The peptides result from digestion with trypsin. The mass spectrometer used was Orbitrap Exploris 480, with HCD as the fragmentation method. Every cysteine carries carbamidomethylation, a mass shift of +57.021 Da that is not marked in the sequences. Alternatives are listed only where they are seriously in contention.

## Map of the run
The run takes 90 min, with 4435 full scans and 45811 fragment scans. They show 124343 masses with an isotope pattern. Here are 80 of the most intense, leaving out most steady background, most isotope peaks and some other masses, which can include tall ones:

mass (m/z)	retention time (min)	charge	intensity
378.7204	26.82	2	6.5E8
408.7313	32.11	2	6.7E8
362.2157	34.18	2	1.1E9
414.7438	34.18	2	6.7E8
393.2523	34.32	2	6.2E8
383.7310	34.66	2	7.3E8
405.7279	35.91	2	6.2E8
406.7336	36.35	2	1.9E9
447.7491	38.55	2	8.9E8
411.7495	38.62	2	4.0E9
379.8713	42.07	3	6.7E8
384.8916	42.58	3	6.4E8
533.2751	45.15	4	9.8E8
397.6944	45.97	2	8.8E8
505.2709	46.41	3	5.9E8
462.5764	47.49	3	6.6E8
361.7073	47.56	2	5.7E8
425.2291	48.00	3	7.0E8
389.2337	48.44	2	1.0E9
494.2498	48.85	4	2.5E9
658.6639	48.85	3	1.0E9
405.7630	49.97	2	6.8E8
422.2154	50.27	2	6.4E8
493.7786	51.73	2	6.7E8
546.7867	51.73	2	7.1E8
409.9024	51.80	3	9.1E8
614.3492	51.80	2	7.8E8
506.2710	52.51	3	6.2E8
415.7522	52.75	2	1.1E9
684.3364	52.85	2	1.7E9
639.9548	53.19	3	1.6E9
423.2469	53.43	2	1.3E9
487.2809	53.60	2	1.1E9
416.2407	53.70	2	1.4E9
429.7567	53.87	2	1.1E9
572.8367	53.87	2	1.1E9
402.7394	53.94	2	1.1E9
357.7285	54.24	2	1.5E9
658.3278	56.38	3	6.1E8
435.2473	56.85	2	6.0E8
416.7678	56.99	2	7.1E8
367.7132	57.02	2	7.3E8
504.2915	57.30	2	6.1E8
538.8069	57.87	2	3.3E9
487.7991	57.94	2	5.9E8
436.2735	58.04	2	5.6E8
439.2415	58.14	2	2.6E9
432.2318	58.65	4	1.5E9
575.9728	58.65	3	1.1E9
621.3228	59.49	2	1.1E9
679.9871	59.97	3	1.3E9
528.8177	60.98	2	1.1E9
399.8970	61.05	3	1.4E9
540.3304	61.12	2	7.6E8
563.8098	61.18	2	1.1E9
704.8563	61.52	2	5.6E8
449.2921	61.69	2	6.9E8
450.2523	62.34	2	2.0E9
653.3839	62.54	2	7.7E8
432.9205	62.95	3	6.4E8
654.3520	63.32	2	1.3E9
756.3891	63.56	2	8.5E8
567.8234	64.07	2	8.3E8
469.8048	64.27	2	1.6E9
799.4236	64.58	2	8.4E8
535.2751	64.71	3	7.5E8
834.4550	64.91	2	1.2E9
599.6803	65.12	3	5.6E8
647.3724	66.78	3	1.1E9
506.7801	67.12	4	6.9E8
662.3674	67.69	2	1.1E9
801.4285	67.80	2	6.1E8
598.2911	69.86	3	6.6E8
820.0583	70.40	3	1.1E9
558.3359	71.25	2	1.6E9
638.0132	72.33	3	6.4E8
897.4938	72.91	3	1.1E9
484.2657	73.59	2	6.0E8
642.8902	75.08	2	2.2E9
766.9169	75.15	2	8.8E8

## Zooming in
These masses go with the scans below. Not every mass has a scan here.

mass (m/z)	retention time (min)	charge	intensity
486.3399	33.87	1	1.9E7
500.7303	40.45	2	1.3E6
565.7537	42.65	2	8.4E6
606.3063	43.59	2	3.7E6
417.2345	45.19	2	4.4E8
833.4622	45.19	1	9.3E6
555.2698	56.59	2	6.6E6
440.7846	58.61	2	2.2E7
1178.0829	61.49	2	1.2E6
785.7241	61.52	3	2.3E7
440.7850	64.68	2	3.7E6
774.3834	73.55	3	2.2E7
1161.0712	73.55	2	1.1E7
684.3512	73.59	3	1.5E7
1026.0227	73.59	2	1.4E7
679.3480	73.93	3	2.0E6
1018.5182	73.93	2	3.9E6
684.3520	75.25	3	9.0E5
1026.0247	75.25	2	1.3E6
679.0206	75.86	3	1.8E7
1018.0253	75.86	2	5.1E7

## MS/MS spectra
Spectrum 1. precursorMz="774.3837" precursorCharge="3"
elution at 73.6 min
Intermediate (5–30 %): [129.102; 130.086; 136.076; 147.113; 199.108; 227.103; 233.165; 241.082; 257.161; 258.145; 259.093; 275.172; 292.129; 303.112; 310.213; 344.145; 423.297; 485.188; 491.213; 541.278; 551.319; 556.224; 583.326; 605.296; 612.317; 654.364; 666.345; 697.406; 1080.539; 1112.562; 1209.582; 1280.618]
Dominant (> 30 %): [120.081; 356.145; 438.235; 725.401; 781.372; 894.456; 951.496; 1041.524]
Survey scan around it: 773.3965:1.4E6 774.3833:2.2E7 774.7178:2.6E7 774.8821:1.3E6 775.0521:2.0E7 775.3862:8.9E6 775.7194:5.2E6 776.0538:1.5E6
Annotated peaks: 147.113 -> y1 +K | 275.172 -> y2 +Q | 438.235 -> y3 +Y | 551.319 -> y4 +L | 666.345 -> y5 +D | 781.372 -> y6 +D | 894.456 -> y7 +L | 1041.524 -> y8 +F | 1112.562 -> y9 +A | 423.297 -> b4 | 583.326 -> b5 +C | 654.364 -> b6 +A | 725.401 -> b7 +A | 951.496 -> b9 +PE | 1080.539 -> b10 +E | 1209.582 -> b11 +E | 1280.618 -> b12 +A | 129.102 -> y1-H2O | 130.086 -> y1-NH3 | 257.161 -> y2-H2O | 258.145 -> y2-NH3 | 697.406 -> a7 | 199.108 -> int(PE-CO) | 227.103 -> int(PE) | 241.082 -> int(EE-H2O) | 259.093 -> int(EE) | 292.129 -> int(YQ) | 303.112 -> int(CAA) | 310.213 -> int(PLV) | 344.145 -> int(LDD) | 356.145 -> int(PEE) | 485.188 -> int(PEEE) | 491.213 -> int(FLDD) | 541.278 -> int(PLVCA) | 556.224 -> int(PEEEA) | 612.317 -> int(PLVCAA) | 120.081 -> Imm-F | 136.076 -> Imm-Y
Sequence: LPLVCAAPEEEAFLDDLYQK (0.98)

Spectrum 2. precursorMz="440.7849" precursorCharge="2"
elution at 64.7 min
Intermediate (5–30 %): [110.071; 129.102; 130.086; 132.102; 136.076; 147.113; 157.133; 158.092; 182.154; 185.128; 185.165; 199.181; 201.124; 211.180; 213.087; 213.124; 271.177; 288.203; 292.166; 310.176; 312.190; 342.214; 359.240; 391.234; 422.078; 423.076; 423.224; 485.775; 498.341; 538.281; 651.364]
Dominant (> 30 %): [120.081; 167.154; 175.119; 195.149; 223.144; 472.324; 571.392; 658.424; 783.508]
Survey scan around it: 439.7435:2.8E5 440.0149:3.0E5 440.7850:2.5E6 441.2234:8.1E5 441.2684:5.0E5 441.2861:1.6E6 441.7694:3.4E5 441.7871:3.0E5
Annotated peaks: 175.119 -> y1 +R | 288.203 -> y2 +L | 498.341 -> y4 +IP | 312.190 -> b3 +TIP | 158.092 -> y1-NH3 | 271.177 -> y2-NH3
Sequence: TIPAIPLR (0.65)

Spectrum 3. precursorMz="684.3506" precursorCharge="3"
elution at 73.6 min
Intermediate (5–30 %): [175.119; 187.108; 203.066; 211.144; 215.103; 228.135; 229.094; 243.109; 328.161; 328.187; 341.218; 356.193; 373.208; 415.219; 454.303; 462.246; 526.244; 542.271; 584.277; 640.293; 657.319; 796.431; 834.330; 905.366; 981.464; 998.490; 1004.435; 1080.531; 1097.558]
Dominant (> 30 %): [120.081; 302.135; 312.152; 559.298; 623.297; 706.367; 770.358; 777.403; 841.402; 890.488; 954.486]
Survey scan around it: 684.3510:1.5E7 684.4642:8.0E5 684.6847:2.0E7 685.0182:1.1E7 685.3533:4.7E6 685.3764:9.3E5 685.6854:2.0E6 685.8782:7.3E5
Annotated peaks: 175.119 -> y1 +R | 526.244 -> y4 +GM[Oxidation]F | 623.297 -> y5 +P | 312.152 -> y5²⁺ | 770.358 -> y6 +F | 841.402 -> y7 +A | 954.486 -> y8 +L | 203.066 -> b2 +SD | 302.135 -> b3 +V | 415.219 -> b4 +I | 657.319 -> b6 +NQ | 998.490 -> b9 +INN | 1097.558 -> b10 +V | 462.246 -> y4-CH4SO | 559.298 -> y5-CH4SO | 706.367 -> y6-CH4SO | 777.403 -> y7-CH4SO | 890.488 -> y8-CH4SO | 640.293 -> b6-NH3 | 981.464 -> b9-NH3 | 1080.531 -> b10-NH3 | 228.135 -> int(IN) | 229.094 -> int(NN) | 243.109 -> int(NQ) | 328.161 -> int(NNV) | 356.193 -> int(INQ) | 120.081 -> Imm-F
Sequence: SDVINQINNVLAFPGM[Oxidation]FR (0.99)
Further peaks fit a co-eluting peptide: DVLAAVGVPLIVAGCEDPEK, 3+, precursor 684.70. Ions: 215.103 -> b2 | 328.187 -> b3 | 373.208 -> y3 | 834.330 -> y7 | 905.366 -> y8 | 1004.435 -> y9

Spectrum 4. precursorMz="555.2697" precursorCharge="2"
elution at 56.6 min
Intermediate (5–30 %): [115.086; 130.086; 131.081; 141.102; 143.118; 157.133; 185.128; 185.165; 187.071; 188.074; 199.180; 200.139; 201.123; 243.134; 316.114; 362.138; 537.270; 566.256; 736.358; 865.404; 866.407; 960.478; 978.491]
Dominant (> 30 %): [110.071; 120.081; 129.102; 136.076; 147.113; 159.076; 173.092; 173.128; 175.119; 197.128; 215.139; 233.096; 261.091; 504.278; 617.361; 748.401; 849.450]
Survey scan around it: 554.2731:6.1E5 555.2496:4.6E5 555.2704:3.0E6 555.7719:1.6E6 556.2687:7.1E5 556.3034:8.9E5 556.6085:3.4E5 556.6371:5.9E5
Annotated peaks: 175.119 -> y1 +R | 504.278 -> y4 +SLE | 617.361 -> y5 +I | 748.401 -> y6 +M | 849.450 -> y7 +T | 978.491 -> y8 +E | 261.091 -> b2 +ME | 362.138 -> b3 +T | 960.478 -> y8-H2O | 233.096 -> a2
Sequence: METMISLER (0.99)

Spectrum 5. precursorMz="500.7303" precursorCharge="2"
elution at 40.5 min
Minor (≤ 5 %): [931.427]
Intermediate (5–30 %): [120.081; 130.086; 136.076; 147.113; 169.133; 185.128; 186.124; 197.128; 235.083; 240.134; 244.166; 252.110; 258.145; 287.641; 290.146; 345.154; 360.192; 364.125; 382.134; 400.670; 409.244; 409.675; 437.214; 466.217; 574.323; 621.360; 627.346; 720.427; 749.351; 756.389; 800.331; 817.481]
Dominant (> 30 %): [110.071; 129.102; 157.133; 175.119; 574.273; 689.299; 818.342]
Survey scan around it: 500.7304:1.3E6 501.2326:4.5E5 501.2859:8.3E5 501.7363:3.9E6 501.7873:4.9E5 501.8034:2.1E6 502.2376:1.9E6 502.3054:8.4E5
Annotated peaks: 147.113 -> y1 +K | 749.351 -> y5 | 252.110 -> b2 +NH | 129.102 -> y1-H2O | 130.086 -> y1-NH3 | 258.145 -> y2-H2O | 235.083 -> b2-NH3 | 110.071 -> Imm-H | 120.081 -> Imm-F | 136.076 -> Imm-Y
Sequence: NHYFYEK (0.85)

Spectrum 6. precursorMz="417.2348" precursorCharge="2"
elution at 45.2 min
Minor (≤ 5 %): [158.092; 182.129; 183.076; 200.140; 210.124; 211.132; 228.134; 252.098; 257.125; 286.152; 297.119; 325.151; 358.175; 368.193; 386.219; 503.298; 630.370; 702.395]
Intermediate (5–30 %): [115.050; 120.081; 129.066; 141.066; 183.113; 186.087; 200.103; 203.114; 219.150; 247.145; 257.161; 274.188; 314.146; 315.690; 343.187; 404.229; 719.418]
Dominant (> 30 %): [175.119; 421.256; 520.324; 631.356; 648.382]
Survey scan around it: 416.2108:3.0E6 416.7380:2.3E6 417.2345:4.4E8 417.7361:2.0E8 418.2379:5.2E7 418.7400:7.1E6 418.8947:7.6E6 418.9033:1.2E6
Annotated peaks: 175.119 -> y1 +R | 274.188 -> y2 +V | 421.256 -> y3 +F | 520.324 -> y4 +V | 648.382 -> y5 +Q | 719.418 -> y6 +A | 115.050 -> b2 +GG | 186.087 -> b3 +A | 314.146 -> b4 +Q | 257.161 -> y2-NH3 | 404.229 -> y3-NH3 | 503.298 -> y4-NH3 | 631.356 -> y5-NH3 | 702.395 -> y6-NH3 | 297.119 -> b4-NH3 | 158.092 -> a3 | 286.152 -> a4 | 129.066 -> int(GA) | 200.103 -> int(AQ) | 200.140 -> int(QV-CO) | 219.150 -> int(VF-CO) | 228.134 -> int(QV) | 247.145 -> int(VF) | 257.125 -> int(GAQ) | 120.081 -> Imm-F
Sequence: GGAQVFVR (0.99)

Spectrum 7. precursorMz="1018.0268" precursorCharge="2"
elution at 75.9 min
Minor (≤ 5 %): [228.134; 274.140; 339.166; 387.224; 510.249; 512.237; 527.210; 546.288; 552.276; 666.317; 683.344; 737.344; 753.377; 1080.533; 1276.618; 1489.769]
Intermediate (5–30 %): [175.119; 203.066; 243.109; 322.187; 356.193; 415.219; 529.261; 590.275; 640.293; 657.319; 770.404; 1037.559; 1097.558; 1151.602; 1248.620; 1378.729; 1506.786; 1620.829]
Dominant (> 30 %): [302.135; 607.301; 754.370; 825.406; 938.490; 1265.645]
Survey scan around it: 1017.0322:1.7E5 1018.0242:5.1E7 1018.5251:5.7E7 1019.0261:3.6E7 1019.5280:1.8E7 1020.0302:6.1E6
Against scan 3, this peptide measures about 15.99 Da lighter. Recurring here: that scan's b2, b3, b4, b6, b10 and y1. Shifted by that mass: scan 3's y4 to 510.249, y5 to 607.301, y6 to 754.370, y7 to 825.406, y8 to 938.490.
Annotated peaks: 175.119 -> y1 +R | 322.187 -> y2 +F | 510.249 -> y4 +GM | 607.301 -> y5 +P | 754.370 -> y6 +F | 825.406 -> y7 +A | 938.490 -> y8 +L | 1037.559 -> y9 +V | 1151.602 -> y10 +N | 1265.645 -> y11 +N | 1378.729 -> y12 +I | 1506.786 -> y13 +Q | 1620.829 -> y14 +N | 203.066 -> b2 +SD | 302.135 -> b3 +V | 415.219 -> b4 +I | 529.261 -> b5 +N | 657.319 -> b6 +Q | 770.404 -> b7 +I | 1097.558 -> b10 +NNV | 590.275 -> y5-NH3 | 737.344 -> y6-NH3 | 1248.620 -> y11-NH3 | 1489.769 -> y13-NH3 | 512.237 -> b5-NH3 | 640.293 -> b6-NH3 | 753.377 -> b7-NH3 | 1080.533 -> b10-NH3 | 274.140 -> a3 | 387.224 -> a4 | 228.134 -> int(IN) | 243.109 -> int(NQ) | 356.193 -> int(INQ)
Sequence: SDVINQINNVLAFPGMFR (0.99)

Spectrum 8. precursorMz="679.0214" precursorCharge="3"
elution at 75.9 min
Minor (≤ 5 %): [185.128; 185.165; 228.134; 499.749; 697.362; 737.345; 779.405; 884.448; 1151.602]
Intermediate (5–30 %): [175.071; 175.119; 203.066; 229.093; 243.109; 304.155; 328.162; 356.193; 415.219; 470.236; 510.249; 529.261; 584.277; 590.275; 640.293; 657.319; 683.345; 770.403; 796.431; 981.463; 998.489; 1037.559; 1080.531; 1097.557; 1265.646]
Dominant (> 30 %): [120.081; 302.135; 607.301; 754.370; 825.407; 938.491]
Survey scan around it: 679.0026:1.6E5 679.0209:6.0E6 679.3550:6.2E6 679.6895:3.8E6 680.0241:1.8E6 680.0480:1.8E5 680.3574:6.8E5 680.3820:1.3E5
The same neutral mass as scan 7, at another charge and at about the same time. The peaks in common include scan 7's y4, y5, y6, y7, y8, y9, y10 and y11.
Annotated peaks: 175.119 -> y1 +R | 510.249 -> y4 +GMF | 607.301 -> y5 +P | 304.155 -> y5²⁺ | 754.370 -> y6 +F | 825.407 -> y7 +A | 938.491 -> y8 +L | 1037.559 -> y9 +V | 1151.602 -> y10 +N | 1265.646 -> y11 +N | 203.066 -> b2 +SD | 302.135 -> b3 +V | 415.219 -> b4 +I | 529.261 -> b5 +N | 657.319 -> b6 +Q | 770.403 -> b7 +I | 884.448 -> b8 +N | 998.489 -> b9 +N | 1097.557 -> b10 +V | 590.275 -> y5-NH3 | 737.345 -> y6-NH3 | 640.293 -> b6-NH3 | 981.463 -> b9-NH3 | 1080.531 -> b10-NH3 | 175.071 -> a2 | 185.128 -> int(LA) | 228.134 -> int(IN) | 229.093 -> int(NN) | 243.109 -> int(NQ) | 328.162 -> int(NNV) | 356.193 -> int(INQ) | 470.236 -> int(NQIN) | 120.081 -> Imm-F
Sequence: SDVINQINNVLAFPGMFR (0.99)

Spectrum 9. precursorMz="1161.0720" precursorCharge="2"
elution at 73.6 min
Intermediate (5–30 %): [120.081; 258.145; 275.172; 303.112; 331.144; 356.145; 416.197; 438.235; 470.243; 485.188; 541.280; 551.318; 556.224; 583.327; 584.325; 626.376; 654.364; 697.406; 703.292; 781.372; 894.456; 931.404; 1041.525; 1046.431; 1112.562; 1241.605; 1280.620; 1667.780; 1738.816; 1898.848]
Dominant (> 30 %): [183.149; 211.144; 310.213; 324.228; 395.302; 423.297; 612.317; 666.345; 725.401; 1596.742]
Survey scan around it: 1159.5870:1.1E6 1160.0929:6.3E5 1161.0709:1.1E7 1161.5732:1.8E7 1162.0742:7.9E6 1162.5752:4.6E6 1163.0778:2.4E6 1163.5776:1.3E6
The same neutral mass as scan 1, at another charge and at about the same time. Shared peaks include that scan's y2, y3, y4, y5, y6, y7, y8 and y9.
Annotated peaks: 275.172 -> y2 +QK | 438.235 -> y3 +Y | 551.318 -> y4 +L | 666.345 -> y5 +D | 781.372 -> y6 +D | 894.456 -> y7 +L | 1041.525 -> y8 +F | 1112.562 -> y9 +A | 1241.605 -> y10 +E | 1596.742 -> y13 +PEE | 1667.780 -> y14 +A | 1738.816 -> y15 +A | 1898.848 -> y16 +C | 211.144 -> b2 +LP | 324.228 -> b3 +L | 423.297 -> b4 +V | 583.327 -> b5 +C | 654.364 -> b6 +A | 725.401 -> b7 +A | 1280.620 -> b12 | 258.145 -> y2-NH3 | 183.149 -> a2 | 395.302 -> a4 | 697.406 -> a7 | 303.112 -> int(CAA) | 310.213 -> int(PLV) | 331.144 -> int(VCA) | 356.145 -> int(PEE) | 470.243 -> int(PLVC) | 485.188 -> int(PEEE) | 541.280 -> int(PLVCA) | 556.224 -> int(PEEEA) | 612.317 -> int(PLVCAA) | 703.292 -> int(PEEEAF) | 120.081 -> Imm-F
Sequence: LPLVCAAPEEEAFLDDLYQK (0.99)

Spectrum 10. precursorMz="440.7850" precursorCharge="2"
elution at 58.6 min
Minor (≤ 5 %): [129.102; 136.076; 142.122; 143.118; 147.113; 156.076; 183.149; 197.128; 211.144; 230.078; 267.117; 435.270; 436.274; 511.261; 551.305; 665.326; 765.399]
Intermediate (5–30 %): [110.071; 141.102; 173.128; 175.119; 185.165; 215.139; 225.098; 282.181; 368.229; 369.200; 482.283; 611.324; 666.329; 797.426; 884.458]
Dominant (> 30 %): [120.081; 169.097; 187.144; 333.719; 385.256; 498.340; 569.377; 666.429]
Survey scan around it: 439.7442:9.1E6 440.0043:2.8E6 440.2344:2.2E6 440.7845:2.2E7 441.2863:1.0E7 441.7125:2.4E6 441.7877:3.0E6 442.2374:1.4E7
Annotated peaks: 175.119 -> y1 +R | 385.256 -> y3 +PL | 498.340 -> y4 +I | 569.377 -> y5 +A | 666.429 -> y6 +P | 333.719 -> y6²⁺ | 215.139 -> b2 +TI | 368.229 -> y3-NH3 | 197.128 -> b2-H2O | 187.144 -> a2 | 141.102 -> int(PA-CO) | 169.097 -> int(PA) | 183.149 -> int(IP-CO) | 211.144 -> int(IP) | 282.181 -> int(IPA)
Sequence: TIPAIPLR (0.90)

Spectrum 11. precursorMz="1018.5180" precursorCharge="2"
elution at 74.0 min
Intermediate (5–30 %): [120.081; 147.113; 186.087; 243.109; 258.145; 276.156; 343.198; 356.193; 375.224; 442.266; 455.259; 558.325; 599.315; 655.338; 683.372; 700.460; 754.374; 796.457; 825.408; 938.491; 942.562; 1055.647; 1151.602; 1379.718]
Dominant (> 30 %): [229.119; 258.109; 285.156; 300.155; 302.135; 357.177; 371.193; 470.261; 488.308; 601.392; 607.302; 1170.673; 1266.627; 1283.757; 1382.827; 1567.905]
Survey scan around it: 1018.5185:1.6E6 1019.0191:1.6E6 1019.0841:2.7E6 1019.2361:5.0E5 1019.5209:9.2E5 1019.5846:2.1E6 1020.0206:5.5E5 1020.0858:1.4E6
Relative to scan 8, the neutral mass is about 0.98 Da heavier. The peaks in common include that scan's b3, y5, y6, y7, y8 and y10. Moved by the same mass: scan 8's y11 to 1266.627.
Annotated peaks: 607.302 -> y5 | 754.374 -> y6 +F | 825.408 -> y7 +A | 938.491 -> y8 +L | 1151.602 -> y10 +NV | 1266.627 -> y11 +N[Deamidated] | 1379.718 -> y12 +I | 302.135 -> b3 +SDV | 120.081 -> Imm-F
Sequence: SDVINQIN[Deamidated]NVLAFPGMFR (0.90)

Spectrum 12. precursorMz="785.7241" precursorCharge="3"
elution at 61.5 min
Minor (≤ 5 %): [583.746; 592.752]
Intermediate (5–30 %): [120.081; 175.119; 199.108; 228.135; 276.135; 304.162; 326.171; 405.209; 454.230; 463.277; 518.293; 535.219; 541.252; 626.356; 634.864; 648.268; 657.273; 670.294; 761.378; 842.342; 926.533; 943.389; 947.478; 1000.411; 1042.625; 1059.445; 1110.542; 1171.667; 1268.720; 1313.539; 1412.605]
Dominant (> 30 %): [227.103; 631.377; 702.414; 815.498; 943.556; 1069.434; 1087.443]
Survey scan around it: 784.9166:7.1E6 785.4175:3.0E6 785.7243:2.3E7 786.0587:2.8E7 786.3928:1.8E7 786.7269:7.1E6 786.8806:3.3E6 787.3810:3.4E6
Annotated peaks: 175.119 -> y1 +R | 304.162 -> y2 +E | 405.209 -> y3 +T | 518.293 -> y4 +L | 631.377 -> y5 +L | 702.414 -> y6 +A | 815.498 -> y7 +I | 943.556 -> y8 +Q | 1042.625 -> y9 +V | 1171.667 -> y10 +E | 1268.720 -> y11 +P | 634.864 -> y11²⁺ | 276.135 -> b2 +FQ | 541.252 -> b4 +QH | 670.294 -> b5 +E | 842.342 -> b7 +GD | 943.389 -> b8 +T | 1000.411 -> b9 +G | 1087.443 -> b10 +S | 592.752 -> b11²⁺ +P | 1313.539 -> b12 +E | 657.273 -> b12²⁺ | 1412.605 -> b13 +V | 926.533 -> y8-NH3 | 463.277 -> y8-H2O²⁺ | 626.356 -> y11-NH3²⁺ | 1069.434 -> b10-H2O | 535.219 -> b10-H2O²⁺ | 583.746 -> b11-H2O²⁺ | 648.268 -> b12-H2O²⁺ | 1059.445 -> a10 | 199.108 -> int(PE-CO) | 227.103 -> int(PE) | 228.135 -> int(VQ) | 326.171 -> int(PEV) | 454.230 -> int(PEVQ) | 120.081 -> Imm-F
Sequence: FQQHEGDTGSPEVQIALLTER (0.99)

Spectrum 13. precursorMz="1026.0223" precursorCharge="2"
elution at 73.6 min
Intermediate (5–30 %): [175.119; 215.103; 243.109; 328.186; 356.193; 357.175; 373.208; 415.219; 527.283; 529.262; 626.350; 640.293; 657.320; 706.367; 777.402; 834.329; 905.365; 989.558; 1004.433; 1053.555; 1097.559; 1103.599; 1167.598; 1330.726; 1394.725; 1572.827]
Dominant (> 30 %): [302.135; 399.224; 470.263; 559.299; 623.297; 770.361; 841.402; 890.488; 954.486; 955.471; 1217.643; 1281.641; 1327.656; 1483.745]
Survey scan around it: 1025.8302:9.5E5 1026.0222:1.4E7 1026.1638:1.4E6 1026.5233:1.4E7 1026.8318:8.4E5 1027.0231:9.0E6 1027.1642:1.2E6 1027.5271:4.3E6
The same neutral mass as scan 3, in a different charge state and at about the same time. Shared peaks include that scan's b4, b6, b10, y1, y5, y6, y7 and y8.
Annotated peaks: 175.119 -> y1 +R | 623.297 -> y5 | 770.361 -> y6 +F | 841.402 -> y7 +A | 954.486 -> y8 +L | 1053.555 -> y9 +V | 527.283 -> y9²⁺ | 1167.598 -> y10 +N | 1281.641 -> y11 +N | 1394.725 -> y12 +I | 302.135 -> b3 +SDV | 415.219 -> b4 +I | 529.262 -> b5 +N | 657.320 -> b6 +Q | 1097.559 -> b10 | 559.299 -> y5-CH4SO | 706.367 -> y6-CH4SO | 777.402 -> y7-CH4SO | 890.488 -> y8-CH4SO | 989.558 -> y9-CH4SO | 1103.599 -> y10-CH4SO | 1217.643 -> y11-CH4SO | 1330.726 -> y12-CH4SO | 1572.827 -> y14-CH4SO | 640.293 -> b6-NH3 | 243.109 -> int(NQ) | 356.193 -> int(INQ)
Sequence: SDVINQINNVLAFPGM[Oxidation]FR (0.99)
Further peaks fit a co-eluting peptide: DVLAAVGVPLIVAGCEDPEK, 2+, precursor 1026.54. Ions: 215.103 -> b2 | 328.186 -> b3 | 373.208 -> y3 | 399.224 -> b4 | 470.263 -> b5 | 626.350 -> b7 | 834.329 -> y7 | 905.365 -> y8 | 1004.433 -> y9 | 1327.656 -> y12 | 1483.745 -> y14

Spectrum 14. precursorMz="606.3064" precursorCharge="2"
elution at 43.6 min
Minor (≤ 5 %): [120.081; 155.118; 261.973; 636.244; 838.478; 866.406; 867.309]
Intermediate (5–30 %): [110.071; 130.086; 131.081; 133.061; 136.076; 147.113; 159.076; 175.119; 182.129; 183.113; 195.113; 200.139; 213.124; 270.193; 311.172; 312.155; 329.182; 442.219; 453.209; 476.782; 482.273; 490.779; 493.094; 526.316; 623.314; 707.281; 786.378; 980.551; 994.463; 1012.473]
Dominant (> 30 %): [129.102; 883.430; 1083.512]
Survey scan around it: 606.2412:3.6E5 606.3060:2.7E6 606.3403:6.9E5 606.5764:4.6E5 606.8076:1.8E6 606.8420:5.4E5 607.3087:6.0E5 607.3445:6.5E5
Annotated peaks: 175.119 -> y1 +R | 453.209 -> y3 +YD | 623.314 -> y5 +GI | 786.378 -> y6 +Y | 883.430 -> y7 +P | 442.219 -> y7²⁺ | 1012.473 -> y8 +E | 1083.512 -> y9 +A | 200.139 -> b2 +KA | 329.182 -> b3 +E | 866.406 -> y7-NH3 | 994.463 -> y8-H2O | 182.129 -> b2-H2O | 183.113 -> b2-NH3 | 311.172 -> b3-H2O | 312.155 -> b3-NH3 | 136.076 -> Imm-Y
Sequence: KAEPYGIYDR (0.99)

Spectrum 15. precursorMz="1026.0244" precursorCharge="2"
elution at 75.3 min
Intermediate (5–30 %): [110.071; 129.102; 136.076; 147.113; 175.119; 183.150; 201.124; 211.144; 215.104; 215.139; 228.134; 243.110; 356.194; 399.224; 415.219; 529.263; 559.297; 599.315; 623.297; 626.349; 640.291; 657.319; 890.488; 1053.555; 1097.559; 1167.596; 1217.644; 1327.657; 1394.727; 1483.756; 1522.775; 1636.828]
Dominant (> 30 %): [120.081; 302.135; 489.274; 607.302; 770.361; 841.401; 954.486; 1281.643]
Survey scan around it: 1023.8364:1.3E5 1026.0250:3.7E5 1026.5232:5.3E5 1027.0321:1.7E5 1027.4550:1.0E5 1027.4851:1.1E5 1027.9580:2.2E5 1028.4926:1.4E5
Same precursor as scan 13, but 2 min later. The peaks in common include that scan's y5, y6, y7, y8, y9, y10, y11 and y12.
Annotated peaks: 175.119 -> y1 +R | 623.297 -> y5 | 770.361 -> y6 +F | 841.401 -> y7 +A | 954.486 -> y8 +L | 1053.555 -> y9 +V | 1167.596 -> y10 +N | 1281.643 -> y11 +N | 1394.727 -> y12 +I | 1522.775 -> y13 +Q | 1636.828 -> y14 +N | 302.135 -> b3 +SDV | 415.219 -> b4 +I | 529.263 -> b5 +N | 657.319 -> b6 +Q | 1097.559 -> b10 | 559.297 -> y5-CH4SO | 890.488 -> y8-CH4SO | 1217.644 -> y11-CH4SO | 640.291 -> b6-NH3 | 215.104 -> int(DV) | 228.134 -> int(IN) | 243.110 -> int(NQ) | 356.194 -> int(INQ) | 120.081 -> Imm-F
Sequence: SDVINQINNVLAFPGM[Oxidation]FR (0.98)

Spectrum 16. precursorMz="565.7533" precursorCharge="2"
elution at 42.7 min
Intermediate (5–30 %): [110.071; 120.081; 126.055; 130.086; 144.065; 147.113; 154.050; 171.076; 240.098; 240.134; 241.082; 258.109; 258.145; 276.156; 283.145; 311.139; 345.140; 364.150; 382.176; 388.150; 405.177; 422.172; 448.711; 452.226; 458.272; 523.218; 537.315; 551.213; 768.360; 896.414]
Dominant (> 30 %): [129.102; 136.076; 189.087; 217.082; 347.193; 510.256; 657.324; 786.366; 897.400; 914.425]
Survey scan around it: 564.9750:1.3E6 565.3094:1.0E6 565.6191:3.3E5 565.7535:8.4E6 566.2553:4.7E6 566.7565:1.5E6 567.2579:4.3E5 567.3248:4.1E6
Annotated peaks: 147.113 -> y1 +K | 276.156 -> y2 +E | 347.193 -> y3 +A | 510.256 -> y4 +Y | 657.324 -> y5 +F | 786.366 -> y6 +E | 914.425 -> y7 +Q | 217.082 -> b2 +SE | 345.140 -> b3 +Q | 129.102 -> y1-H2O | 130.086 -> y1-NH3 | 258.145 -> y2-H2O | 768.360 -> y6-H2O | 896.414 -> y7-H2O | 897.400 -> y7-NH3 | 448.711 -> y7-H2O²⁺ | 189.087 -> a2 | 240.098 -> int(EQ-H2O) | 258.109 -> int(EQ) | 283.145 -> int(FY-CO) | 311.139 -> int(FY) | 364.150 -> int(YAE) | 382.176 -> int(FYA) | 405.177 -> int(QEF) | 120.081 -> Imm-F | 136.076 -> Imm-Y
Sequence: SEQEFYAEK (0.99)

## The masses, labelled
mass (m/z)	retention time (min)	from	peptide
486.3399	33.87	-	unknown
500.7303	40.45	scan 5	NHYFYEK
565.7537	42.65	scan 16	SEQEFYAEK
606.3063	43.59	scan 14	KAEPYGIYDR
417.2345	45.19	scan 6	GGAQVFVR
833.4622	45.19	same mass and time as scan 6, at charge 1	GGAQVFVR
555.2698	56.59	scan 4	METMISLER
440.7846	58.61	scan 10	TIPAIPLR
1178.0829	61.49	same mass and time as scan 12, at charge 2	FQQHEGDTGSPEVQIALLTER
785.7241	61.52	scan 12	FQQHEGDTGSPEVQIALLTER
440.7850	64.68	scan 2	TIPAIPLR (uncertain)
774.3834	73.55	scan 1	LPLVCAAPEEEAFLDDLYQK
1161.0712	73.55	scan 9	LPLVCAAPEEEAFLDDLYQK
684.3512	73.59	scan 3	SDVINQINNVLAFPGM[Oxidation]FR
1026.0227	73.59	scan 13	SDVINQINNVLAFPGM[Oxidation]FR
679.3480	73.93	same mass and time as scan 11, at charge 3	SDVINQIN[Deamidated]NVLAFPGMFR
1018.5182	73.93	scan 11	SDVINQIN[Deamidated]NVLAFPGMFR
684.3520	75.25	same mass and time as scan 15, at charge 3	SDVINQINNVLAFPGM[Oxidation]FR
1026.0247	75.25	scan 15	SDVINQINNVLAFPGM[Oxidation]FR
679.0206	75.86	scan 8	SDVINQINNVLAFPGMFR
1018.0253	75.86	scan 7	SDVINQINNVLAFPGMFR